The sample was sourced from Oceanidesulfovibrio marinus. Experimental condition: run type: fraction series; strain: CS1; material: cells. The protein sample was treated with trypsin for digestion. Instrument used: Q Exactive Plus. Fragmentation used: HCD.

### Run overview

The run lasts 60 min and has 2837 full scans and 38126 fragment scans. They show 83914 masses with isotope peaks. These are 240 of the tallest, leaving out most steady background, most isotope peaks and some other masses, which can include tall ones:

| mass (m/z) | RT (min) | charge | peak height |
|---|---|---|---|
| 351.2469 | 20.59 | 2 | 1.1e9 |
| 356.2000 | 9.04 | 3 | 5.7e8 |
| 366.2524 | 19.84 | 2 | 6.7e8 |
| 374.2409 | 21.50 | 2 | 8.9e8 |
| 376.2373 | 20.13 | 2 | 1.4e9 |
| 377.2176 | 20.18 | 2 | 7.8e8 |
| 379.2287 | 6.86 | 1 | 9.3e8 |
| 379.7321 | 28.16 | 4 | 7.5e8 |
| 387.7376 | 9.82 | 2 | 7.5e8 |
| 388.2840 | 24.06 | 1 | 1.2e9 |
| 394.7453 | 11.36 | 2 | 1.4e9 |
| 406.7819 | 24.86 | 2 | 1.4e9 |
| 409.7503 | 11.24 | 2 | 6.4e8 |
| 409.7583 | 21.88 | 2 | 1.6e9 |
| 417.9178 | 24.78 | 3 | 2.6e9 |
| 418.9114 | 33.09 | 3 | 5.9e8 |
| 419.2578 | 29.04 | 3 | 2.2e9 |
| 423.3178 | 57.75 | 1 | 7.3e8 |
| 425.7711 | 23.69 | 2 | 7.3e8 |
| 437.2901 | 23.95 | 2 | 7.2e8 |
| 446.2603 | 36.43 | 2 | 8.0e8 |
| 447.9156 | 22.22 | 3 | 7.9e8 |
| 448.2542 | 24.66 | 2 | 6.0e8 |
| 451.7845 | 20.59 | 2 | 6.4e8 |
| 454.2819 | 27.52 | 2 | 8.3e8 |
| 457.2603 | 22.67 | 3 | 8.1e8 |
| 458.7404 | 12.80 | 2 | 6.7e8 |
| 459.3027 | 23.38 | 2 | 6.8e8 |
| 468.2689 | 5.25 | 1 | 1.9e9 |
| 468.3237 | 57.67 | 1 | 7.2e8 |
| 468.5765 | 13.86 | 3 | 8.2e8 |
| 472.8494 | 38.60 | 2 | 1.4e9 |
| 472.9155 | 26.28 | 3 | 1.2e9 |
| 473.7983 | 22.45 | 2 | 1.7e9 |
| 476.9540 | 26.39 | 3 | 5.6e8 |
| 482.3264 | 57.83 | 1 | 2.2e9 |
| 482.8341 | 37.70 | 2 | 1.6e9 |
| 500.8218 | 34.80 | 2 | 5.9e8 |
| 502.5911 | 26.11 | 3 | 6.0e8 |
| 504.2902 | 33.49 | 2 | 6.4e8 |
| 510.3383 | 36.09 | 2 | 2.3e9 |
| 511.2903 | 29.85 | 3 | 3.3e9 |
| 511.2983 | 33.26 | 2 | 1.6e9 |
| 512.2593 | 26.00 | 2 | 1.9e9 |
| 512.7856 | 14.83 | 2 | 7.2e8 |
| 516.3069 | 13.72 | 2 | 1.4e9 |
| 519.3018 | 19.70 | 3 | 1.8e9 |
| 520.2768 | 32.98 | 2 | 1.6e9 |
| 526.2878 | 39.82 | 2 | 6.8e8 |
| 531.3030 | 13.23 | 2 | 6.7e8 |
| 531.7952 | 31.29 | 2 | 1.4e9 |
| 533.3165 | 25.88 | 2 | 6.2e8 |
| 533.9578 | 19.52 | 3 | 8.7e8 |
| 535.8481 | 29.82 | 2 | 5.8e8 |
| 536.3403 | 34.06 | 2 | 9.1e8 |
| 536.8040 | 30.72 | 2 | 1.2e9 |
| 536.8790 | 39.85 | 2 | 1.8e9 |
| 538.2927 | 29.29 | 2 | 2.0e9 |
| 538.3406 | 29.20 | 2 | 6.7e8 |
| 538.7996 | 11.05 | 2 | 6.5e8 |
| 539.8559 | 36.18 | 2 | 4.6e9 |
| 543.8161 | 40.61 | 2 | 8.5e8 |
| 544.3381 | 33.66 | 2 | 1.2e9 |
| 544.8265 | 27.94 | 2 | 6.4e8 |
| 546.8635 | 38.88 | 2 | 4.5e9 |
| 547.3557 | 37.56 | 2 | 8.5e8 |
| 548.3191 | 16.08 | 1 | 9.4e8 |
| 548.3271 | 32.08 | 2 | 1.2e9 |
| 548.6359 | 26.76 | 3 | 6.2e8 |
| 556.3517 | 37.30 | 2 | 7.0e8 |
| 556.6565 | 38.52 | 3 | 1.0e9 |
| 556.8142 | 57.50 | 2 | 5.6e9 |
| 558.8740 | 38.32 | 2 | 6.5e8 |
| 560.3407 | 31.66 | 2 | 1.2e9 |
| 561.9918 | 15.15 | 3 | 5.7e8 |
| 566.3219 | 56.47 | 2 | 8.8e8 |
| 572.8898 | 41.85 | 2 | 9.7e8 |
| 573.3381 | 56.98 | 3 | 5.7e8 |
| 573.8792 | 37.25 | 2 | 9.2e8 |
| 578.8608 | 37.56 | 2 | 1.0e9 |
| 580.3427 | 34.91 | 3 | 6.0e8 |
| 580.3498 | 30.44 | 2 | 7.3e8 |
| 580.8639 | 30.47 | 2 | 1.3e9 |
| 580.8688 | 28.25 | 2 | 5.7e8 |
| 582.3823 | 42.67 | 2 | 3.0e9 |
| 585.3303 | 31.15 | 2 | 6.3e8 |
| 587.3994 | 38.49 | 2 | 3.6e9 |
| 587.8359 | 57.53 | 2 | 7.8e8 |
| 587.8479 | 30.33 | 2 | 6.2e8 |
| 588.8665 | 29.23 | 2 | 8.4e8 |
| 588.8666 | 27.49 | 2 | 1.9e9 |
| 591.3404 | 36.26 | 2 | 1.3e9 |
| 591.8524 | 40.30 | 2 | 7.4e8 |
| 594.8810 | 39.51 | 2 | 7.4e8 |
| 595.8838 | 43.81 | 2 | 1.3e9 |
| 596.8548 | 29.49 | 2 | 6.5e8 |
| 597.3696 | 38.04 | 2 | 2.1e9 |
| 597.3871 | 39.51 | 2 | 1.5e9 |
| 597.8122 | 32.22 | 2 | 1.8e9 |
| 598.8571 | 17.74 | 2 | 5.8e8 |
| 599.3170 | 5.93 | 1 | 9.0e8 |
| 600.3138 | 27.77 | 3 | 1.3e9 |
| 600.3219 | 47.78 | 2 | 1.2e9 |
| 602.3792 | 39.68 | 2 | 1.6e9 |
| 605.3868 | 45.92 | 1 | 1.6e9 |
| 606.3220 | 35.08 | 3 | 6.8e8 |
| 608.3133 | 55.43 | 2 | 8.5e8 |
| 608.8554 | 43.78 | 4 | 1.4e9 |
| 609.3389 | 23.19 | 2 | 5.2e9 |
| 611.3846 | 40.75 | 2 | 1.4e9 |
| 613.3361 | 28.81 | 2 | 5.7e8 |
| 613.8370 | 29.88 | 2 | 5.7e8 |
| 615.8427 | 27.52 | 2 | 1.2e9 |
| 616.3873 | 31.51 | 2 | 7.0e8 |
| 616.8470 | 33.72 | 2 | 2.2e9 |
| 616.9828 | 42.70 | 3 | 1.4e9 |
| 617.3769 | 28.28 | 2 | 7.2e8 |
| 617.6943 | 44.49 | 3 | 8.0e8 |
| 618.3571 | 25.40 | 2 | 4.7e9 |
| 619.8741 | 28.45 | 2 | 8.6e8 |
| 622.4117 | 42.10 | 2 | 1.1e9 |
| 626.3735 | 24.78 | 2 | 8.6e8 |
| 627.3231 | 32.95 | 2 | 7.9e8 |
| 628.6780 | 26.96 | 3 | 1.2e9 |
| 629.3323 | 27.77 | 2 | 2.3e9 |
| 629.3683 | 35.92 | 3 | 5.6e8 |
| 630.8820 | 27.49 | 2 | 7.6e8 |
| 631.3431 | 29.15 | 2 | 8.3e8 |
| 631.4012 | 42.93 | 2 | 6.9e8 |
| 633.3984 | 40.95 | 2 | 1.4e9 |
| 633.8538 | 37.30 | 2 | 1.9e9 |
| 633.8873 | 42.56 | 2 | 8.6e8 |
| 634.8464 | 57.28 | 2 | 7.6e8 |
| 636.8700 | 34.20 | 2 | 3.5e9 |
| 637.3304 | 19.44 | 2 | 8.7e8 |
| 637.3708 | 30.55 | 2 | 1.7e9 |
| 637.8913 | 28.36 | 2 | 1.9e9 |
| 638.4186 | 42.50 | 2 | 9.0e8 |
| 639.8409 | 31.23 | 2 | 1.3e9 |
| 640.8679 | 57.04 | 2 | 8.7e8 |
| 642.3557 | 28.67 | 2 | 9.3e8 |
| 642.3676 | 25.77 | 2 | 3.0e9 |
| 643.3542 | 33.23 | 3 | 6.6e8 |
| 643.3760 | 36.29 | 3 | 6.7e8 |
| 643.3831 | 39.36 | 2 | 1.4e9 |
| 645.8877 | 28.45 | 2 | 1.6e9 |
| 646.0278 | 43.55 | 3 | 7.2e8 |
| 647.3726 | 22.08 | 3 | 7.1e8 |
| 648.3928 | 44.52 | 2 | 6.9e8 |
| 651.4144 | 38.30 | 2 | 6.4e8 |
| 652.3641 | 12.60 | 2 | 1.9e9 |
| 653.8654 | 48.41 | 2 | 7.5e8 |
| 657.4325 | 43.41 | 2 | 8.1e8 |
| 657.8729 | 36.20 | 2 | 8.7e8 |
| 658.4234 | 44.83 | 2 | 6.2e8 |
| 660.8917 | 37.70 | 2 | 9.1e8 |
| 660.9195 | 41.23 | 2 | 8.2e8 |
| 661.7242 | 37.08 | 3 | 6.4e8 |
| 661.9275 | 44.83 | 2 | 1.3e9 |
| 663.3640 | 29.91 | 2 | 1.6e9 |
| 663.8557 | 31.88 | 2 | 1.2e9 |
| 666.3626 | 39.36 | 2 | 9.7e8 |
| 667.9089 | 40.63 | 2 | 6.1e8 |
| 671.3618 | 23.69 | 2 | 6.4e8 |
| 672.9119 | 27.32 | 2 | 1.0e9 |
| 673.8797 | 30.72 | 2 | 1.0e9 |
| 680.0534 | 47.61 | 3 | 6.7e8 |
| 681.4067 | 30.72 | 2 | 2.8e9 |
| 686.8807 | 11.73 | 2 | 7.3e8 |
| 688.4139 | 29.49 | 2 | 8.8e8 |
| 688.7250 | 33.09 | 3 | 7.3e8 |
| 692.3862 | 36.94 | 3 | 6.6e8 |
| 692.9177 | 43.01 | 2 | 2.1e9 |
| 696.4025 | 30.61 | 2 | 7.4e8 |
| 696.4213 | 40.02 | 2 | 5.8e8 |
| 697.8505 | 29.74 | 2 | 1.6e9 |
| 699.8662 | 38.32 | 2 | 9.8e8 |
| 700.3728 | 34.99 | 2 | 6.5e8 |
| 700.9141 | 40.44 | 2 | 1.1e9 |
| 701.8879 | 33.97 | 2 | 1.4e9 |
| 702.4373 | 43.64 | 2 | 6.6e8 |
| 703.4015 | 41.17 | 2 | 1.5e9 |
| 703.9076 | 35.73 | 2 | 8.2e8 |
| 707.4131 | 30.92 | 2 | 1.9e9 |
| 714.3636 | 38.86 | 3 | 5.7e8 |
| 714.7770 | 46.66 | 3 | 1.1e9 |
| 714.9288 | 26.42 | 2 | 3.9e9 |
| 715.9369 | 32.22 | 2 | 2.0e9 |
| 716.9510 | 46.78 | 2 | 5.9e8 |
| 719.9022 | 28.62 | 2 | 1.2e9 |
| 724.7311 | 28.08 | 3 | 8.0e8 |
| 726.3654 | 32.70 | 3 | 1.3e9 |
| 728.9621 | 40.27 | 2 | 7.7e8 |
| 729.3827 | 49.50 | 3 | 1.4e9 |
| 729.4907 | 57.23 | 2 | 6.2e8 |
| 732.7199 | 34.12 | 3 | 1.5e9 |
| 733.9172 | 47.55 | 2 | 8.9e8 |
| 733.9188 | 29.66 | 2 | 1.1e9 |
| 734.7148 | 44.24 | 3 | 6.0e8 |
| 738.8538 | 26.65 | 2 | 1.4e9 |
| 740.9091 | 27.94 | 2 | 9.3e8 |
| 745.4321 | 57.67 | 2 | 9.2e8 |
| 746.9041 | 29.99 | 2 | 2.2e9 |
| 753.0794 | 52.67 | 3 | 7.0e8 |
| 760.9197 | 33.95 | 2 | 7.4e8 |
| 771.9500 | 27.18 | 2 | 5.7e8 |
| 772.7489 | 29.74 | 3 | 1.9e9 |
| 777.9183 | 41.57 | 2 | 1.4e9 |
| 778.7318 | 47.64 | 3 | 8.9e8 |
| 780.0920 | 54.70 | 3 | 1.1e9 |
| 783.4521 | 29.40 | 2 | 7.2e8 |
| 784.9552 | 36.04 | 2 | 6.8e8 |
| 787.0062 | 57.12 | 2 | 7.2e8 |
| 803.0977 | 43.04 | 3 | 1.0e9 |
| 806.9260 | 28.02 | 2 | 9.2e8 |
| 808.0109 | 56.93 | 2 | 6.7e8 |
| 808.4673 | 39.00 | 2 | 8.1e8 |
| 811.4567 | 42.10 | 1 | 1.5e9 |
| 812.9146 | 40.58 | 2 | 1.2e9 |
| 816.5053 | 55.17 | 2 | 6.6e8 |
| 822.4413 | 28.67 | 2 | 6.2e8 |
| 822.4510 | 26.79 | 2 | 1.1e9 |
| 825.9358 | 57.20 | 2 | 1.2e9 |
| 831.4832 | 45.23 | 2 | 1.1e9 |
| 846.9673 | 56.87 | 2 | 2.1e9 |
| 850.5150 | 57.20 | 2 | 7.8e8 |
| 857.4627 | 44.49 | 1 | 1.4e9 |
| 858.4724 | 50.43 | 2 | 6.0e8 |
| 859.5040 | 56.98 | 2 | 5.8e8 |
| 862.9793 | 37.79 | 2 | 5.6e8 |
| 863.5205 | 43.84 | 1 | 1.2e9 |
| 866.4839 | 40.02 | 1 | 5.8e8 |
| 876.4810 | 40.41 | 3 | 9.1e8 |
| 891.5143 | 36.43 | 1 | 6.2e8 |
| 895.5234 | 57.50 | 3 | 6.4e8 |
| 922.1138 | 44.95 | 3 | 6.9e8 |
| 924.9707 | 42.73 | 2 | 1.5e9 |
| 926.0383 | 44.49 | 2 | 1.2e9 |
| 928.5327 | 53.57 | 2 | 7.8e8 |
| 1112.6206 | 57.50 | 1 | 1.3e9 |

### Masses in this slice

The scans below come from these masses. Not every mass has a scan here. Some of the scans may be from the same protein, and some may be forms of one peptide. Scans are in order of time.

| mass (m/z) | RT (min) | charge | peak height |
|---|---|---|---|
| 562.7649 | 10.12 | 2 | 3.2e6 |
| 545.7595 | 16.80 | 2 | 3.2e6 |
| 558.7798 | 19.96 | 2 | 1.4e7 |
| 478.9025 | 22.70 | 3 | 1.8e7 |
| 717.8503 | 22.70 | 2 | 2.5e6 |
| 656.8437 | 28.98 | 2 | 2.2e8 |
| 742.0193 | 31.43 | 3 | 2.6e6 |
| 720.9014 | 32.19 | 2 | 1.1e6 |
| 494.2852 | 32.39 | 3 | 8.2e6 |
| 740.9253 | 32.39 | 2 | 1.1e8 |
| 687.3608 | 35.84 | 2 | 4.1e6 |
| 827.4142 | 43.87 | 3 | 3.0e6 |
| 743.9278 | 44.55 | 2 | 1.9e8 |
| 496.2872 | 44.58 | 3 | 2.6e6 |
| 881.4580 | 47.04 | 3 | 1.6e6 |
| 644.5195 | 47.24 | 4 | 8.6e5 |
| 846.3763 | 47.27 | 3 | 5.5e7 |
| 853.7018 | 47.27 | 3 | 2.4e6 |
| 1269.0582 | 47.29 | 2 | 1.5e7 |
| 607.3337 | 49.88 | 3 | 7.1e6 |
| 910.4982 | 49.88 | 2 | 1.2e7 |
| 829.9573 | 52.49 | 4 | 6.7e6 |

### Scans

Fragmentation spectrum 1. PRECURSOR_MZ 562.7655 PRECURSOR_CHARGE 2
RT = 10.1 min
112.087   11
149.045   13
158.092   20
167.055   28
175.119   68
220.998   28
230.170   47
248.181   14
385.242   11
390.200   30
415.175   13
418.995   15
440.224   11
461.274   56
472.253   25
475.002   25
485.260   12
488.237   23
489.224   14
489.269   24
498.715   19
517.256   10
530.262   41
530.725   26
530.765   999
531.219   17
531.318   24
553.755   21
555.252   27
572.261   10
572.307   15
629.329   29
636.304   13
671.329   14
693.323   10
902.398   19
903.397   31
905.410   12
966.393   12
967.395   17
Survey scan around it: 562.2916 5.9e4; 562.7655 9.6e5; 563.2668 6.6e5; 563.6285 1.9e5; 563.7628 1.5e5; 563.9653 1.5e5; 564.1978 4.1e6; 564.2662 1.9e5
Matches:
  (tmt)-C(cam)VM(ox)GPC(cam)R 90%
From: Carbon monoxide dehydrogenase (cooS, A0ABX6NDV2)
Peak assignments:
112.087: imm R-NH3
158.092: y(1)-NH3
175.119: y(1)
230.170: cleaved tag
390.200: b(1)
415.175: y(3)-NH3
461.274: a(2)
489.224: y(4)
489.269: b(2)
530.765: prec-CH4SO^2
553.755: prec-H2O^2
572.261: y(5)-CH4SO
572.307: b(3)-CH4SO
629.329: b(4)-CH4SO
636.304: b(3)
671.329: y(6)-CH4SO
693.323: b(4)

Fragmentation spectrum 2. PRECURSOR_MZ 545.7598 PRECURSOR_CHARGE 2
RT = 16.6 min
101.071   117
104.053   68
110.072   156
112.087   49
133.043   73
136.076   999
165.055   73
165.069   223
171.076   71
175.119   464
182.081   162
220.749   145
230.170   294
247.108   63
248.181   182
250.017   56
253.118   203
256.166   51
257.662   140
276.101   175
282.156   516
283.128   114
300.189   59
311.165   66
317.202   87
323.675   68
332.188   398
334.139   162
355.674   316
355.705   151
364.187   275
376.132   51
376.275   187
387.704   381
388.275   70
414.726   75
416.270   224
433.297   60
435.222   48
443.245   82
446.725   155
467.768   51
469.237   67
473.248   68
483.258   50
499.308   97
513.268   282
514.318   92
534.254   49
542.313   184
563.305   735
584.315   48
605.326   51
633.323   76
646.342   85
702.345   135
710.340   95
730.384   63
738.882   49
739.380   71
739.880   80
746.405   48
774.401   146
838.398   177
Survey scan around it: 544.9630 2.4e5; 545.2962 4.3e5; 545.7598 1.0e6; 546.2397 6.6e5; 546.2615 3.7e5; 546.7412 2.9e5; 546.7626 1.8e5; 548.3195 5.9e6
Matches:
  (tmt)-SVM(ox)M(ox)QYA 99%
From: 2-oxoacid ferredoxin oxidoreductase (DQK91_21480, A0A6P1ZBS4)
Peak assignments:
101.071: imm Q
104.053: imm M
136.076: imm Y
230.170: cleaved tag
253.118: y(2)
317.202: b(1)
388.275: a(2)
416.270: b(2)
499.308: b(3)-CH4SO
563.305: b(3)
646.342: b(4)-CH4SO
710.340: b(4)
774.401: b(5)-CH4SO
838.398: b(5)

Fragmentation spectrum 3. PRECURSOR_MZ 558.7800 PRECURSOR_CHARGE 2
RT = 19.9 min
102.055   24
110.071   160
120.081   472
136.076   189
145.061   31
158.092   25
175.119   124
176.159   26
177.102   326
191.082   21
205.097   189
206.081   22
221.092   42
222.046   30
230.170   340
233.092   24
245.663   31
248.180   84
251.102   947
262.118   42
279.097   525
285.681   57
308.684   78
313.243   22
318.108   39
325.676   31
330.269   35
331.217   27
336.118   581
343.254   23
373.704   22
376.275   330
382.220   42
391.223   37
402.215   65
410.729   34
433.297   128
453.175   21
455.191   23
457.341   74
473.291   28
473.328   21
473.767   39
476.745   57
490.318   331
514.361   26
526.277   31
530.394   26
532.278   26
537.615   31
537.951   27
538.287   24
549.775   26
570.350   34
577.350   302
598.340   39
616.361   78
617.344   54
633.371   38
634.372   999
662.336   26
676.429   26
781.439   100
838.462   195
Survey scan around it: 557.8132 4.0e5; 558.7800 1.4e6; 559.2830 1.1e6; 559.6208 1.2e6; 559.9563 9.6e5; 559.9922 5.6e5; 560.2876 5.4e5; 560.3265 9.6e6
Matches:
  DYGFGSNK(tmt) 99%
From: Carbon monoxide dehydrogenase (cooS, A0ABX6NDV2)
Peak assignments:
120.081: imm F
136.076: imm Y
145.061: GS internal
177.102: GF-CO internal
205.097: GF internal
221.092: YG internal
230.170: cleaved tag
251.102: a(2)
262.118: GFG internal
279.097: b(2)
308.684: y(4)-H2O^2
318.108: b(3)-H2O
336.118: b(3)
376.275: y(1)
382.220: y(5)-H2O^2
391.223: y(5)^2
410.729: y(6)-H2O^2
473.291: y(2)-NH3
490.318: y(2)
549.775: prec-H2O^2
577.350: y(3)
616.361: y(4)-H2O
617.344: y(4)-NH3
634.372: y(4)
781.439: y(5)
838.462: y(6)

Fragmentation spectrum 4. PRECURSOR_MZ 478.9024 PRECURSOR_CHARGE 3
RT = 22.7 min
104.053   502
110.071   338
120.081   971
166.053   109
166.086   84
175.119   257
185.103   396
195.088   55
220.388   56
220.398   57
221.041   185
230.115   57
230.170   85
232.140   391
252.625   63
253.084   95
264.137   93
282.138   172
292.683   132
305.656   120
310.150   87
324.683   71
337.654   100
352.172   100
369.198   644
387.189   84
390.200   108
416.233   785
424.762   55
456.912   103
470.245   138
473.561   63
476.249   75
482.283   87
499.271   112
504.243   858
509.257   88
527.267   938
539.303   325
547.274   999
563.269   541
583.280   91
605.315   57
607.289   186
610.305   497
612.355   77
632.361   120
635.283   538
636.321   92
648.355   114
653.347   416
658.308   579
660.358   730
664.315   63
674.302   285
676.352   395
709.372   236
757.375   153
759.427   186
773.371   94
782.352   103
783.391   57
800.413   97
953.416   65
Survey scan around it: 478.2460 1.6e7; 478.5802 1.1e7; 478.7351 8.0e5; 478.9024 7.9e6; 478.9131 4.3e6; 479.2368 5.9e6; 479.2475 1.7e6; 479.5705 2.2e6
Matches:
  (tmt)-C(cam)NMFNGLHGR 99%
From: 2-oxoacid ferredoxin oxidoreductase (DQK91_21480, A0A6P1ZBS4)
Peak assignments:
104.053: imm M
110.071: imm H
120.081: imm F
175.119: y(1)
185.103: y(3)^2
195.088: HG internal
230.170: cleaved tag
232.140: y(2)
352.172: y(3)-NH3
369.198: y(3)
390.200: b(1)
476.249: a(2)
482.283: y(4)
504.243: b(2)
539.303: y(5)
607.289: a(3)
635.283: b(3)
636.321: y(6)-NH3
653.347: y(6)
782.352: b(4)
783.391: y(7)-NH3
800.413: y(7)
953.416: b(6)
Further peaks fit a co-eluting peptide: (tmt)-ADMIVM(ox)GTHGR (3+), giving b(2) 416.233, y(4) 470.245, y(5) 527.267, b(3) 547.274, b(4) 660.358, y(6) 674.302, b(5) 759.427, y(7) 773.371

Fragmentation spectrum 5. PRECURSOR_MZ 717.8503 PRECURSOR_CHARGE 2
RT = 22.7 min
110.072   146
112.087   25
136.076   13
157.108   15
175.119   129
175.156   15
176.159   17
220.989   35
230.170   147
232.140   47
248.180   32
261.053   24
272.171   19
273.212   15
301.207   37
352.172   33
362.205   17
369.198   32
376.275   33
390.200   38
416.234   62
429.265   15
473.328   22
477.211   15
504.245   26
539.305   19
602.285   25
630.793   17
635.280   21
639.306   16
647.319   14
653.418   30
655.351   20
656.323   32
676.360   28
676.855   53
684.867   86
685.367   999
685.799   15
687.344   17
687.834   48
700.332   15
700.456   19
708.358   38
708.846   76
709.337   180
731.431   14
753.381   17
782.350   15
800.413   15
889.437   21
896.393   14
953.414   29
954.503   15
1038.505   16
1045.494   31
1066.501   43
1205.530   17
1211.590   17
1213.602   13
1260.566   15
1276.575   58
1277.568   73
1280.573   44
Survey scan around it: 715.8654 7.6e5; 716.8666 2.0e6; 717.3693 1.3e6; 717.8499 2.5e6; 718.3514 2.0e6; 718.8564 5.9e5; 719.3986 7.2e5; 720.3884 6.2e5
The same neutral mass as scan 4, at another charge and at about the same time. Recurring here: that scan's b(3), b(4), b(6), y(1), y(2), y(3), y(5) and y(7).
Matches:
  (tmt)-C(cam)NMFNGLHGR 99%
From: 2-oxoacid ferredoxin oxidoreductase (DQK91_21480, A0A6P1ZBS4)
Peak assignments:
110.072: imm H
112.087: imm R-NH3
157.108: y(1)-H2O
175.119: y(1)
230.170: cleaved tag
232.140: y(2)
352.172: y(3)-NH3
362.205: a(1)
369.198: y(3)
390.200: b(1)
504.245: b(2)
539.305: y(5)
602.285: b(8)^2
630.793: b(9)^2
635.280: b(3)
708.846: prec-H2O^2
709.337: prec-NH3^2
782.350: b(4)
800.413: y(7)
896.393: b(5)
953.414: b(6)
1038.505: a(7)
1045.494: y(9)
1066.501: b(7)
1260.566: b(9)

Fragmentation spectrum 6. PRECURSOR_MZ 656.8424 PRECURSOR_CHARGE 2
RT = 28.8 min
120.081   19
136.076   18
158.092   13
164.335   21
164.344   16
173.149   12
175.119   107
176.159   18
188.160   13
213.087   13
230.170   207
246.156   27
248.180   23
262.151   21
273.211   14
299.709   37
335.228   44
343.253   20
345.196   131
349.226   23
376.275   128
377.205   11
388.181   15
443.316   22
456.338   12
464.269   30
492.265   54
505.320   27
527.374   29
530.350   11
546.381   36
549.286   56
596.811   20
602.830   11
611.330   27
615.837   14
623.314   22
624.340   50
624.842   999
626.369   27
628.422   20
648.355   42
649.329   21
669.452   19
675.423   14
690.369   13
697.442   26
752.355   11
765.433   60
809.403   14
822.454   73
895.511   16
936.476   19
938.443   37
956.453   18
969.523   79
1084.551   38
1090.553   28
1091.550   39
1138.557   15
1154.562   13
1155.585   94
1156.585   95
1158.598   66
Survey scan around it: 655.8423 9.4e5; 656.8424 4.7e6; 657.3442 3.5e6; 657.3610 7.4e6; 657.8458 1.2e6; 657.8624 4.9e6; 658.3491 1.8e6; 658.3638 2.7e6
Matches:
  (tmt)-M(ox)AIEAFTER 90%
From: Carbon monoxide dehydrogenase (cooS, A0ABX6NDV2)
Peak assignments:
120.081: imm F
158.092: y(1)-NH3
175.119: y(1)
230.170: cleaved tag
377.205: b(1)
388.181: y(3)-NH3
623.314: y(5)
624.842: prec-CH4SO^2
626.369: b(4)-CH4SO
690.369: b(4)
752.355: y(6)
936.476: y(8)
1138.557: b(8)
Further peaks fit a co-eluting peptide: (tmt)-DFGPYEK(tmt) (2+), giving y(1) 376.275, b(2) 492.265, y(2) 505.320, b(3) 549.286, y(4) 765.433, b(5) 809.403, y(5) 822.454, b(6) 938.443, y(6) 969.523

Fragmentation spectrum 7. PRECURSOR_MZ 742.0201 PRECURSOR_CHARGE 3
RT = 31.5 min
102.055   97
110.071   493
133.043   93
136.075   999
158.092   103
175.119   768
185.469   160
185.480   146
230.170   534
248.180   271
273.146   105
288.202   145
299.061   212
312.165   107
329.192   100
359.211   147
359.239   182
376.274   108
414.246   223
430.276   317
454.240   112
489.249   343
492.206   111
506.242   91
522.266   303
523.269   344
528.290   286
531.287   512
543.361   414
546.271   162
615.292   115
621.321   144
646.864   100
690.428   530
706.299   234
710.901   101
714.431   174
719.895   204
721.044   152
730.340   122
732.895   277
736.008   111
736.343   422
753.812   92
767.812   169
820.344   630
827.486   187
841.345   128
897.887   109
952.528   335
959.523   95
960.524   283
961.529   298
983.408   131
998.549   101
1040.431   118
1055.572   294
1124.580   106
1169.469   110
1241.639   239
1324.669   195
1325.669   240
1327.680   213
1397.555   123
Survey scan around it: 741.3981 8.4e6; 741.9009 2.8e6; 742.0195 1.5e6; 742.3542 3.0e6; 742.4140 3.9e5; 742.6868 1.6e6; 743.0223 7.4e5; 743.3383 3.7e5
Matches:
  (tmt)-SGDGC(cam)NYGEGGNHFLAALR 99%
From: 2-oxoacid ferredoxin oxidoreductase (DQK91_21480, A0A6P1ZBS4)
Peak assignments:
102.055: imm E
110.071: imm H
133.043: imm C(cam)
136.075: imm Y
158.092: y(1)-NH3
175.119: y(1)
230.170: cleaved tag
288.202: y(2)
359.239: y(3)
414.246: y(7)^2
430.276: y(4)
489.249: b(3)
528.290: y(10)^2
543.361: y(5)
546.271: b(4)
621.321: y(12)^2
690.428: y(6)
706.299: b(5)
736.008: prec-H2O^3
736.343: prec-NH3^3
767.812: b(13)^2
820.344: b(6)
827.486: y(7)
841.345: b(14)^2
897.887: b(15)^2
983.408: b(7)
998.549: y(9)
1040.431: b(8)
1055.572: y(10)
1169.469: b(9)
1241.639: y(12)
1397.555: b(12)

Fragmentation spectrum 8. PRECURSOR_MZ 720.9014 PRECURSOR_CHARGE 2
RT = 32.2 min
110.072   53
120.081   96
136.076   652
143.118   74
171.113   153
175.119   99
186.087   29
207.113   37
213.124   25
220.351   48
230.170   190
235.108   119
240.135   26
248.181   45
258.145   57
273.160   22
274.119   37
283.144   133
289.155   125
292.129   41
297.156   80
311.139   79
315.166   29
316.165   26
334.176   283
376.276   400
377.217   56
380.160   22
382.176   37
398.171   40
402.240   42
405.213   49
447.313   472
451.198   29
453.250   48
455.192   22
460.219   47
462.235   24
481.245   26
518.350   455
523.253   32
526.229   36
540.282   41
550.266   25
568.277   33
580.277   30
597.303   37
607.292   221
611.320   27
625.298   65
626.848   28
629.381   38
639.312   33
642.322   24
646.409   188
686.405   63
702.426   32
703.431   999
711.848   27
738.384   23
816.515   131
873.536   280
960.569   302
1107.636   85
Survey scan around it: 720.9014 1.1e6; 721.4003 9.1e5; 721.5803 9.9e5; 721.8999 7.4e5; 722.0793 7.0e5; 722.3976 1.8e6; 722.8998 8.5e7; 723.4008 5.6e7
Matches:
  VAYFSGIGQAAK(tmt) 90%
From: 2-oxoacid ferredoxin oxidoreductase (DQK91_21480, A0A6P1ZBS4)
Peak assignments:
120.081: imm F
136.076: imm Y
143.118: a(2)
171.113: b(2)
186.087: GQ internal
207.113: AY-CO internal
230.170: cleaved tag
235.108: AY internal
240.135: SGI-H2O internal
258.145: SGI internal
274.119: FSG-H2O internal
283.144: YF-CO internal
292.129: FSG internal
311.139: YF internal
315.166: SGIG internal
316.165: b(3)-H2O
334.176: b(3)
376.276: y(1)
380.160: YFS-H2O internal
382.176: AYF internal
398.171: YFS internal
405.213: FSGI internal
447.313: y(2)
453.250: a(4)
455.192: YFSG internal
481.245: b(4)
518.350: y(3)
540.282: a(5)
550.266: b(5)-H2O
568.277: b(5)
597.303: a(6)
607.292: b(6)-H2O
625.298: b(6)
626.848: y(10)-H2O^2
629.381: y(4)-NH3
646.409: y(4)
686.405: y(5)-NH3
703.431: y(5)
738.384: b(7)
816.515: y(6)
873.536: y(7)
960.569: y(8)
1107.636: y(9)

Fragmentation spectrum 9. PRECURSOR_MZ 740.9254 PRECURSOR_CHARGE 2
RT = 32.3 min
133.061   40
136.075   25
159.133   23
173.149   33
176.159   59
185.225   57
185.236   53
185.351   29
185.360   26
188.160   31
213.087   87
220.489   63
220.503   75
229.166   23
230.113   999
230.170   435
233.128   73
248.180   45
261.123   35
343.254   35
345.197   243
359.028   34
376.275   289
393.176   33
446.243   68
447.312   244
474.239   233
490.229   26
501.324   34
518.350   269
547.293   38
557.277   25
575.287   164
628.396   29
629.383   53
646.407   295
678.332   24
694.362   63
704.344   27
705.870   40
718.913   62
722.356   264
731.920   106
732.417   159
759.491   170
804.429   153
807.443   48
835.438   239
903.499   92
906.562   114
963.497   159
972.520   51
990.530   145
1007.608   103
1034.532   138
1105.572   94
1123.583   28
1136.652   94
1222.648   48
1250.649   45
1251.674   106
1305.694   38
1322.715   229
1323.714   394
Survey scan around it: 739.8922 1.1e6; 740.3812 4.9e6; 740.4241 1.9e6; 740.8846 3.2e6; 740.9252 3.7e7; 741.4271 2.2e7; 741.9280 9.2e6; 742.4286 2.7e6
Matches:
  (tmt)-DETFIQAAK(tmt) 99%
From: Carbon monoxide dehydrogenase (cooS, A0ABX6NDV2)
Peak assignments:
230.170: cleaved tag
345.197: b(1)
376.275: y(1)
446.243: a(2)
447.312: y(2)
474.239: b(2)
501.324: y(3)-NH3
518.350: y(3)
547.293: a(3)
557.277: b(3)-H2O
575.287: b(3)
628.396: y(4)-H2O
629.383: y(4)-NH3
646.407: y(4)
694.362: a(4)
704.344: b(4)-H2O
722.356: b(4)
731.920: prec-H2O^2
732.417: prec-NH3^2
759.491: y(5)
807.443: a(5)
835.438: b(5)
906.562: y(6)
963.497: b(6)
1007.608: y(7)
1034.532: b(7)
1105.572: b(8)
1136.652: y(8)

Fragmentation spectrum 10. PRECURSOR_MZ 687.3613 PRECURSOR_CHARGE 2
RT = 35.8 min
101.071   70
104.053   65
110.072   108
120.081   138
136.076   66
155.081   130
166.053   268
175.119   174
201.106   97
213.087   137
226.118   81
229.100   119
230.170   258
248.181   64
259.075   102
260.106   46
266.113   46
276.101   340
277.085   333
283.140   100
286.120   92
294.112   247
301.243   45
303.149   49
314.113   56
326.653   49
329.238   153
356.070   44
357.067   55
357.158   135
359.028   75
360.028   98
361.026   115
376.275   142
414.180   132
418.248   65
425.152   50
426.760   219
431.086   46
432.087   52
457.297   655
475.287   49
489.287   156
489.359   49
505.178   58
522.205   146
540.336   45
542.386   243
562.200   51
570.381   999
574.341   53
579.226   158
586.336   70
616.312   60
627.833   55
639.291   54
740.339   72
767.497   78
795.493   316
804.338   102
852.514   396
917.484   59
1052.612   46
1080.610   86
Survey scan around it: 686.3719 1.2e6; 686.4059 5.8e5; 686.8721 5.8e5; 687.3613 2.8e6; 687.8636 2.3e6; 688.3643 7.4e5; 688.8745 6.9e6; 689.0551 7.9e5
Matches:
  (tmt)-VQIPQGPMQM(ox) 99%
From: Carbon monoxide dehydrogenase (cooS, A0ABX6NDV2)
Peak assignments:
101.071: imm Q
104.053: imm M
155.081: GP internal
166.053: y(1)
201.106: PM-CO internal
226.118: PQ internal
229.100: PM internal
230.170: cleaved tag
260.106: MQ internal
276.101: y(2)-H2O
277.085: y(2)-NH3
283.140: PQG internal
286.120: GPM internal
294.112: y(2)
301.243: a(1)
329.238: b(1)
357.158: PMQ internal
414.180: QGPM internal
425.152: y(3)
457.297: b(2)
505.178: y(4)-NH3
522.205: y(4)
542.386: a(3)
562.200: y(5)-NH3
570.381: b(3)
579.226: y(5)
639.291: PQGPMQ internal
740.339: y(7)-CH4SO
767.497: a(5)
795.493: b(5)
804.338: y(7)
852.514: b(6)
1052.612: a(8)
1080.610: b(8)

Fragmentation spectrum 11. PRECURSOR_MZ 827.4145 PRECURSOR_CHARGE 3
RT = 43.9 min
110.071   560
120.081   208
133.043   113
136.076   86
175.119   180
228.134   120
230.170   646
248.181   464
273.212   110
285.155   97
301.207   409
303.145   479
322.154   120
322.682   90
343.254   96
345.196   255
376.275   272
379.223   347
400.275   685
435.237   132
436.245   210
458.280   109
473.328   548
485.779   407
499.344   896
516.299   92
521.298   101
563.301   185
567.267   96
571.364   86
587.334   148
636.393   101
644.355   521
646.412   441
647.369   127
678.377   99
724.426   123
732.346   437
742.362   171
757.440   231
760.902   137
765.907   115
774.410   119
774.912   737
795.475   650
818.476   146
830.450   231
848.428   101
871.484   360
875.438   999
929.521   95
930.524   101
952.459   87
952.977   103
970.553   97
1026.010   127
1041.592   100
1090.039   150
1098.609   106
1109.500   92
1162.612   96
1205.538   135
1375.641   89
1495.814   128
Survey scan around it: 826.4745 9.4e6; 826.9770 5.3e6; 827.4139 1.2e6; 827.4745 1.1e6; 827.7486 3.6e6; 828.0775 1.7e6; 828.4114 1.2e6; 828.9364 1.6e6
Matches:
  (tmt)-SAGAAGINVAGLC(cam)C(cam)TGNELLM(ox)R 90%
From: Carbon monoxide dehydrogenase (cooS, A0ABX6NDV2)
Peak assignments:
133.043: imm C(cam)
175.119: y(1)
230.170: cleaved tag
322.154: y(2)
435.237: y(3)
516.299: b(4)
587.334: b(5)
644.355: b(6)
757.440: b(7)
848.428: y(7)
871.484: b(8)
970.553: b(9)
1041.592: b(10)
1098.609: b(11)
1109.500: y(9)
1205.538: y(10)-CH4SO
1375.641: y(12)-CH4SO

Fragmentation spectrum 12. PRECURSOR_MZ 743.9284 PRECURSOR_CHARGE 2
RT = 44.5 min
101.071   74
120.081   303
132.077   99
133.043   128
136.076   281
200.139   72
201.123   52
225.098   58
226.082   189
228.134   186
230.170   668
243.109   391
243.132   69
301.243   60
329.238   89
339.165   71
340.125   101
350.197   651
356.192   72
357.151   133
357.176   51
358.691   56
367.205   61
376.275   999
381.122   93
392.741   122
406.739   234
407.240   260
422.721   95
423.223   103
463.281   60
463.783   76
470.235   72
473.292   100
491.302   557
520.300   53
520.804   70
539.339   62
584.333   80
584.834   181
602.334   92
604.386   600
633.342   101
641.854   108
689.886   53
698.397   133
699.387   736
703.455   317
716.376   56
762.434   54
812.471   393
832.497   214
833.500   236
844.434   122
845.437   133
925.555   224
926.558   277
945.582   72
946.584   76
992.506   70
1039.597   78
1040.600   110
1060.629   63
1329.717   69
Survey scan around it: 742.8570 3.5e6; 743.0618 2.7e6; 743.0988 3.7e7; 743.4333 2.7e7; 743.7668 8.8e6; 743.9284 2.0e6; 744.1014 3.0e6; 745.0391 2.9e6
Matches:
  (tmt)-VNTFAWYK(tmt) 98%
From: 2-oxoacid ferredoxin oxidoreductase (DQK91_21480, A0A6P1ZBS4)
Peak assignments:
120.081: imm F
136.076: imm Y
230.170: cleaved tag
301.243: a(1)
329.238: b(1)
376.275: y(1)
539.339: y(2)
762.434: b(5)

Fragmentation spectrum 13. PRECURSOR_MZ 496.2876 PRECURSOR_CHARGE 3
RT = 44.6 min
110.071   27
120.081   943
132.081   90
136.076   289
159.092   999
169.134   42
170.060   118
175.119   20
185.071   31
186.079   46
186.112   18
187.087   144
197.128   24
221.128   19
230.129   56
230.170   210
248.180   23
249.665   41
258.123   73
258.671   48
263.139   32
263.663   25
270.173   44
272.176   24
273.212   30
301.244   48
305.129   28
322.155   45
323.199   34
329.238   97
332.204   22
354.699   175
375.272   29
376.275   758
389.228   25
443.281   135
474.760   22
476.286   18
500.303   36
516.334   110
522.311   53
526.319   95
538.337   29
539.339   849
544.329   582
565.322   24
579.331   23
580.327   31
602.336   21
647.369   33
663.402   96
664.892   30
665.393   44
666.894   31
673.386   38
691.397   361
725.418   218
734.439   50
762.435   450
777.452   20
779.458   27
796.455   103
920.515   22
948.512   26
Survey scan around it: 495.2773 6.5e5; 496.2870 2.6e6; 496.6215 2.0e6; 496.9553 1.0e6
Same neutral mass as scan 12, at another charge and at about the same time. Shared peaks include that scan's b(1), b(5), y(1) and y(2).
Matches:
  (tmt)-VNTFAWYK(tmt) 99%
From: 2-oxoacid ferredoxin oxidoreductase (DQK91_21480, A0A6P1ZBS4)
Peak assignments:
120.081: imm F
136.076: imm Y
159.092: imm W
230.129: AW-CO internal
230.170: cleaved tag
258.123: AW internal
270.173: y(2)^2
301.244: a(1)
329.238: b(1)
354.699: y(3)-NH3^2
376.275: y(1)
443.281: b(2)
516.334: a(3)
522.311: y(2)-NH3
526.319: b(3)-H2O
539.339: y(2)
544.329: b(3)
663.402: a(4)
673.386: b(4)-H2O
691.397: b(4)
725.418: y(3)
734.439: a(5)
762.435: b(5)
796.455: y(4)
920.515: a(6)
948.512: b(6)

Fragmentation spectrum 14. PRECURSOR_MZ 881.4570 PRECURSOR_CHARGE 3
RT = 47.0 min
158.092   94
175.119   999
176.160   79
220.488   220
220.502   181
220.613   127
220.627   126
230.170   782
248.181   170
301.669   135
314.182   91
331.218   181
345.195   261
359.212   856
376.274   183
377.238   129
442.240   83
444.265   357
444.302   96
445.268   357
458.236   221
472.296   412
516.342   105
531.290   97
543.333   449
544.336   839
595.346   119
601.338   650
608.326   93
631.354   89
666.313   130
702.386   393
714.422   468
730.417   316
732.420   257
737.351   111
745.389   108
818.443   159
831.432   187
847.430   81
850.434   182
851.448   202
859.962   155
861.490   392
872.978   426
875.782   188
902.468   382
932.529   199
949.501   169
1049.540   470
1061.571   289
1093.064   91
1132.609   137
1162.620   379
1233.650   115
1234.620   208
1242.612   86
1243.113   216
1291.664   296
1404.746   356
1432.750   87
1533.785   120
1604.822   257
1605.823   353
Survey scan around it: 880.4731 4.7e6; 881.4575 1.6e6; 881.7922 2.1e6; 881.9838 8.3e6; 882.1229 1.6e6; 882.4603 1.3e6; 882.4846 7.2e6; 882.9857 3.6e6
Matches:
  (tmt)-FC(cam)EALVTC(cam)GGELFNK(tmt)PADR 99%
From: 2-oxoacid ferredoxin oxidoreductase (DQK91_21480, A0A6P1ZBS4)
Peak assignments:
158.092: y(1)-NH3
175.119: y(1)
230.170: cleaved tag
377.238: b(1)
458.236: y(4)
595.346: y(8)^2
666.313: b(3)
737.351: b(4)
847.430: y(13)^2
850.434: b(5)
875.782: prec-NH3^3
949.501: b(6)
1093.064: b(15)^2
1234.620: b(18)^2

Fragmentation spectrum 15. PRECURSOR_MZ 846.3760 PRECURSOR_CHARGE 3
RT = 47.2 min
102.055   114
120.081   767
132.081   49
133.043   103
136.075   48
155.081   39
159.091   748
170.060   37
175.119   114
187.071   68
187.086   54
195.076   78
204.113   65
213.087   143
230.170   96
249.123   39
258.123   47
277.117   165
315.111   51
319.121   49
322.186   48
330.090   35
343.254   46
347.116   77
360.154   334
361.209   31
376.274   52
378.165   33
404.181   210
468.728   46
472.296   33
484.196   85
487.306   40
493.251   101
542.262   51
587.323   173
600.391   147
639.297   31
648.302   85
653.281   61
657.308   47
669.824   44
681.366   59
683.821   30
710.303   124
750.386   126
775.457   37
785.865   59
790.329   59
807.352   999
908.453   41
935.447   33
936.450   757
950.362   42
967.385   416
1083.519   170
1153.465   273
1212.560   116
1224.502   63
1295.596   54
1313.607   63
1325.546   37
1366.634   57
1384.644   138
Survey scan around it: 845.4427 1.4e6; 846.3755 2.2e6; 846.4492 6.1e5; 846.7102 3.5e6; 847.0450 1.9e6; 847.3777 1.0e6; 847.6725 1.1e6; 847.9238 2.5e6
Matches:
  (tmt)-IEDYGEFETAWC(cam)PGC(cam)GNFR 99%
From: 2-oxoacid ferredoxin oxidoreductase (DQK91_21480, A0A6P1ZBS4)
Peak assignments:
102.055: imm E
120.081: imm F
133.043: imm C(cam)
136.075: imm Y
155.081: PG internal
159.091: imm W
175.119: y(1)
187.071: GE internal
230.170: cleaved tag
249.123: EF-CO internal
258.123: AW internal
277.117: EF internal
315.111: C(cam)PG internal
319.121: WC(cam)-CO internal
322.186: y(2)
343.254: b(1)
347.116: WC(cam) internal
360.154: FET-H2O internal
378.165: FET internal
404.181: y(7)^2
472.296: b(2)
484.196: y(8)^2
493.251: y(4)
587.323: b(3)
653.281: y(5)
710.303: y(6)
750.386: b(4)
790.329: y(7)-NH3
807.352: y(7)
908.453: a(6)
936.450: b(6)
950.362: y(8)-NH3
967.385: y(8)
1083.519: b(7)
1153.465: y(9)
1212.560: b(8)
1224.502: y(10)
1295.596: b(9)-H2O
1313.607: b(9)
1325.546: y(11)
1366.634: b(10)-H2O
1384.644: b(10)

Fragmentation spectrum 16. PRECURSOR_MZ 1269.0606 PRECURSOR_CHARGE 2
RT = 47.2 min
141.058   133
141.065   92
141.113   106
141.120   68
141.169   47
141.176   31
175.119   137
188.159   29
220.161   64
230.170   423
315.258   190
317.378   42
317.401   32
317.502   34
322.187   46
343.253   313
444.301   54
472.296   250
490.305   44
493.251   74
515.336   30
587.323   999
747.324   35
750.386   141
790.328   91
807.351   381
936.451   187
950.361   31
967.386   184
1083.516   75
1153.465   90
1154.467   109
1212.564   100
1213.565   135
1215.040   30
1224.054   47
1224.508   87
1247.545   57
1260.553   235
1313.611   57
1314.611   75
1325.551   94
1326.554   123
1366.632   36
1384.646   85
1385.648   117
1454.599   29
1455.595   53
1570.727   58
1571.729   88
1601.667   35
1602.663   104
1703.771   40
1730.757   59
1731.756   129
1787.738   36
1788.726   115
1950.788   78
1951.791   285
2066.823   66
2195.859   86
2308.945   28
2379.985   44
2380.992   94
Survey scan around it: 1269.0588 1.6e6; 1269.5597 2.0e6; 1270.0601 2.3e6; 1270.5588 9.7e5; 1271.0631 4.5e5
Same neutral mass as scan 15, at another charge and at about the same time. Recurring here: that scan's y(1), y(2), y(4), y(7), y(8), y(9), y(10) and y(11).
Matches:
  (tmt)-IEDYGEFETAWC(cam)PGC(cam)GNFR 99%
From: 2-oxoacid ferredoxin oxidoreductase (DQK91_21480, A0A6P1ZBS4)
Peak assignments:
175.119: y(1)
230.170: cleaved tag
315.258: a(1)
322.187: y(2)
343.253: b(1)
444.301: a(2)
472.296: b(2)
493.251: y(4)
587.323: b(3)
750.386: b(4)
790.328: y(7)-NH3
807.351: y(7)
936.451: b(6)
950.361: y(8)-NH3
967.386: y(8)
1083.516: b(7)
1153.465: y(9)
1154.467: y(9)+i
1212.564: b(8)
1213.565: b(8)+i
1224.508: y(10)
1260.553: prec-NH3^2
1313.611: b(9)
1314.611: b(9)+i
1325.551: y(11)
1326.554: y(11)+i
1366.632: b(10)-H2O
1384.646: b(10)
1385.648: b(10)+i
1454.599: y(12)
1570.727: b(11)
1571.729: b(11)+i
1601.667: y(13)
1730.757: b(12)
1787.738: y(15)
1950.788: y(16)

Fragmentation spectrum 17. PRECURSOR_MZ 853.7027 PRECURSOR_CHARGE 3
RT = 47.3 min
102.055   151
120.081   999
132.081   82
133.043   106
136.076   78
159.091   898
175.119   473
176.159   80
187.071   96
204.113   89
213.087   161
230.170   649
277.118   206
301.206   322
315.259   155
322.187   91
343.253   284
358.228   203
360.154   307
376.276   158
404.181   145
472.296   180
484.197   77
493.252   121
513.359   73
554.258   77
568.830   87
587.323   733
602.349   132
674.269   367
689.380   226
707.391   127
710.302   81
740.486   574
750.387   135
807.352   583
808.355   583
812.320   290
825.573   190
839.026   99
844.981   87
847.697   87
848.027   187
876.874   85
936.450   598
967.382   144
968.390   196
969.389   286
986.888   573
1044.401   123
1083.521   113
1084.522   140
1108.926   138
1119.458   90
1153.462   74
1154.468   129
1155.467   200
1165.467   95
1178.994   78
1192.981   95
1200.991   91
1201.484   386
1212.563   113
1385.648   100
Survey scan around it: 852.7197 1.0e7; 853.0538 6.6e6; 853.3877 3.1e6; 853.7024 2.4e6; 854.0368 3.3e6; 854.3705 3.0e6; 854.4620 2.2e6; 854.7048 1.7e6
Matches: no confident match

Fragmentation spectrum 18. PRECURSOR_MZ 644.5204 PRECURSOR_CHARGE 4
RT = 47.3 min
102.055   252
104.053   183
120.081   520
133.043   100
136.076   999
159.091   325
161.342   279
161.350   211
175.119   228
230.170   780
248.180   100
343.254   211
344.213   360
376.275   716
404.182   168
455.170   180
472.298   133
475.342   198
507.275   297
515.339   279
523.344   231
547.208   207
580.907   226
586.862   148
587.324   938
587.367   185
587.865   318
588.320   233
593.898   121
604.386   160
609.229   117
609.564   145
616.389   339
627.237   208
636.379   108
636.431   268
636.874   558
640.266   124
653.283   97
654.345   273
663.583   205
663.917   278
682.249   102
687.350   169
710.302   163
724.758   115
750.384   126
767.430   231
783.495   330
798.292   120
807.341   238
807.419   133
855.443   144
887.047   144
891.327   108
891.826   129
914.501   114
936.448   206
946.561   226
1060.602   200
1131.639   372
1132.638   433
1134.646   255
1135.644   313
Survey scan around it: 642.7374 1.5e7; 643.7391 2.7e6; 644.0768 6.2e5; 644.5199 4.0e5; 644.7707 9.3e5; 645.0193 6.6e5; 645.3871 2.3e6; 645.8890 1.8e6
Relative to scan 16, the neutral mass is about 37.95 Da heavier. Shared peaks include scan 16's b(1), b(2), b(3), b(4), b(6) and y(1).
Matches:
  (tmt)-IEDYGEFETAWC(cam)PGC(cam)GNFR + a calcium ion in place of two protons (+37.947 Da) (site open) 90%
From: 2-oxoacid ferredoxin oxidoreductase (DQK91_21480, A0A6P1ZBS4)
Peak assignments:
102.055: imm E
120.081: imm F
133.043: imm C(cam)
136.076: imm Y
159.091: imm W
175.119: y(1)
230.170: cleaved tag
343.254: b(1)
404.182: y(7)^2
472.298: b(2)
587.324: b(3)
640.266: prec-NH3^4
653.283: y(5)
710.302: y(6)
750.384: b(4)
807.419: b(5)
936.448: b(6)

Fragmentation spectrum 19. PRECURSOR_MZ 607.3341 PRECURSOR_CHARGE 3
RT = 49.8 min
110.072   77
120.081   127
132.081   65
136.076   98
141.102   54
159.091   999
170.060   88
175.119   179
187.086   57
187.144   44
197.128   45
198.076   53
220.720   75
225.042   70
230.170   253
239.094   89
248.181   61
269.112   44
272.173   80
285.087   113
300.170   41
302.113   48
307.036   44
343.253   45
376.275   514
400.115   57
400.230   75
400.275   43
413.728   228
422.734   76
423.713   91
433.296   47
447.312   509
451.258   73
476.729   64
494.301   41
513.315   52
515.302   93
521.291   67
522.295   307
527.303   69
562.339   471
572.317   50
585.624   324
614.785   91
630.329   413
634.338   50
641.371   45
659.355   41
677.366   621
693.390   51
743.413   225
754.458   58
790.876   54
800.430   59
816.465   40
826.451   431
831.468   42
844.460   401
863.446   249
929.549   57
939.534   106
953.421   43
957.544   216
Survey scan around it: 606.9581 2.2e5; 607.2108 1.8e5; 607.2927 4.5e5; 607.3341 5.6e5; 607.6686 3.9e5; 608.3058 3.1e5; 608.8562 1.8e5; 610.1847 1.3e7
Matches:
  (tmt)-GIDDLTLWDDAK(tmt) 99%
From: Carbon monoxide dehydrogenase (cooS, A0ABX6NDV2)
Peak assignments:
159.091: imm W
230.170: cleaved tag
272.173: LW-CO internal
300.170: LW internal
302.113: WD internal
376.275: y(1)
400.275: b(2)
423.713: y(5)-NH3^2
447.312: y(2)
515.302: b(3)
562.339: y(3)
630.329: b(4)
659.355: y(4)-H2O
677.366: y(4)
743.413: b(5)
816.465: a(6)
826.451: b(6)-H2O
844.460: b(6)
863.446: y(5)
929.549: a(7)
939.534: b(7)-H2O
957.544: b(7)

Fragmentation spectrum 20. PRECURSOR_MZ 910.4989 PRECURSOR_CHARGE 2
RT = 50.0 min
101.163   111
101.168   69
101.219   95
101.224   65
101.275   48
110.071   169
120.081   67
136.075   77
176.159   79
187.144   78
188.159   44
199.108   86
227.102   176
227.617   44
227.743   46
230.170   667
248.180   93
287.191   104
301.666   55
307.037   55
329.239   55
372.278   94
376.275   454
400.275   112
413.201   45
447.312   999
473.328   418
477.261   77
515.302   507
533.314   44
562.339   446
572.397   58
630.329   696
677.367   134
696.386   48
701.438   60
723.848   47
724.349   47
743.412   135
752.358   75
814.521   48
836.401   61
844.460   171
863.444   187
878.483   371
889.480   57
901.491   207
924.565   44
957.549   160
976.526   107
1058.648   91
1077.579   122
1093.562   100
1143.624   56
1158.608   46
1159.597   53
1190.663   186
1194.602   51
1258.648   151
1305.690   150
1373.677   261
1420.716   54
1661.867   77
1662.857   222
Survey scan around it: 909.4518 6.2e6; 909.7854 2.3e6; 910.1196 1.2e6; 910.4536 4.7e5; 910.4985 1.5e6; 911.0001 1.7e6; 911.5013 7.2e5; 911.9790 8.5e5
Same neutral mass as scan 19, in a different charge state and at about the same time. The peaks in common include scan 19's b(5), b(6), b(7), y(1), y(2), y(3), y(4) and y(5).
Matches:
  (tmt)-GIDDLTLWDDAK(tmt) 99%
From: Carbon monoxide dehydrogenase (cooS, A0ABX6NDV2)
Peak assignments:
230.170: cleaved tag
287.191: b(1)
372.278: a(2)
376.275: y(1)
400.275: b(2)
447.312: y(2)
515.302: b(3)
562.339: y(3)
630.329: b(4)
677.367: y(4)
743.412: b(5)
844.460: b(6)
863.444: y(5)
901.491: prec-H2O^2
957.549: b(7)
976.526: y(6)
1077.579: y(7)
1143.624: b(8)
1190.663: y(8)
1258.648: b(9)
1305.690: y(9)
1373.677: b(10)
1420.716: y(10)

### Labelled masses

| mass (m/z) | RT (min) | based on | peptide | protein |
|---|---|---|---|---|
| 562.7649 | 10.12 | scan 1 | (tmt)-C(cam)VM(ox)GPC(cam)R | cooS |
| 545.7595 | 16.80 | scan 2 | (tmt)-SVM(ox)M(ox)QYA | 2-oxoacid ferredoxin oxidoreductase (A0A6P1ZBS4) |
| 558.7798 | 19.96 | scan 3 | DYGFGSNK(tmt) | cooS |
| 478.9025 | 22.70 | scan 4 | (tmt)-C(cam)NMFNGLHGR | 2-oxoacid ferredoxin oxidoreductase (A0A6P1ZBS4) |
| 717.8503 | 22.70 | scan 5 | (tmt)-C(cam)NMFNGLHGR | 2-oxoacid ferredoxin oxidoreductase (A0A6P1ZBS4) |
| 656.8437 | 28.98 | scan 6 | (tmt)-M(ox)AIEAFTER | cooS |
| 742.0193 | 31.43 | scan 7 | (tmt)-SGDGC(cam)NYGEGGNHFLAALR | 2-oxoacid ferredoxin oxidoreductase (A0A6P1ZBS4) |
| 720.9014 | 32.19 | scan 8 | VAYFSGIGQAAK(tmt) | 2-oxoacid ferredoxin oxidoreductase (A0A6P1ZBS4) |
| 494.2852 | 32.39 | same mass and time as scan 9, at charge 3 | (tmt)-DETFIQAAK(tmt) | cooS |
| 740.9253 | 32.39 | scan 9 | (tmt)-DETFIQAAK(tmt) | cooS |
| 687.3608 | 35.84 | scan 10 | (tmt)-VQIPQGPMQM(ox) | cooS |
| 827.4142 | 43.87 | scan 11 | (tmt)-SAGAAGINVAGLC(cam)C(cam)TGNELLM(ox)R | cooS |
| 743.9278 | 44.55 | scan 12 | (tmt)-VNTFAWYK(tmt) | 2-oxoacid ferredoxin oxidoreductase (A0A6P1ZBS4) |
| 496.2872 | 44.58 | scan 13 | (tmt)-VNTFAWYK(tmt) | 2-oxoacid ferredoxin oxidoreductase (A0A6P1ZBS4) |
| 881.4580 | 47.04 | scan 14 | (tmt)-FC(cam)EALVTC(cam)GGELFNK(tmt)PADR | 2-oxoacid ferredoxin oxidoreductase (A0A6P1ZBS4) |
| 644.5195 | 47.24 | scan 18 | (tmt)-IEDYGEFETAWC(cam)PGC(cam)GNFR, carrying a calcium ion in place of two protons (+37.947 Da) at an undetermined site | 2-oxoacid ferredoxin oxidoreductase (A0A6P1ZBS4) |
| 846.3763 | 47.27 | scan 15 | (tmt)-IEDYGEFETAWC(cam)PGC(cam)GNFR | 2-oxoacid ferredoxin oxidoreductase (A0A6P1ZBS4) |
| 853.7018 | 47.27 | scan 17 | no label | - |
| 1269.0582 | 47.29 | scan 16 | (tmt)-IEDYGEFETAWC(cam)PGC(cam)GNFR | 2-oxoacid ferredoxin oxidoreductase (A0A6P1ZBS4) |
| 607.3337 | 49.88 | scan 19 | (tmt)-GIDDLTLWDDAK(tmt) | cooS |
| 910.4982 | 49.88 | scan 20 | (tmt)-GIDDLTLWDDAK(tmt) | cooS |
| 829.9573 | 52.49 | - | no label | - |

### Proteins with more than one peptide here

- Scans 1, 3, 6, 9, 10, 11, 19 and 20: 7 peptides of Carbon monoxide dehydrogenase (cooS, A0ABX6NDV2). These scans cover residues 7-18, 55-61, 157-164, 280-310, 388-396 and 401-410 of its 628 residues.
- Scans 2, 4, 5, 7, 8, 12, 13, 14, 15, 16 and 18: 7 peptides of 2-oxoacid ferredoxin oxidoreductase (DQK91_21480, A0A6P1ZBS4). These scans cover residues 4-22, 41-52, 59-68, 89-107, 204-211, 253-271 and 276-282 of its 282 residues.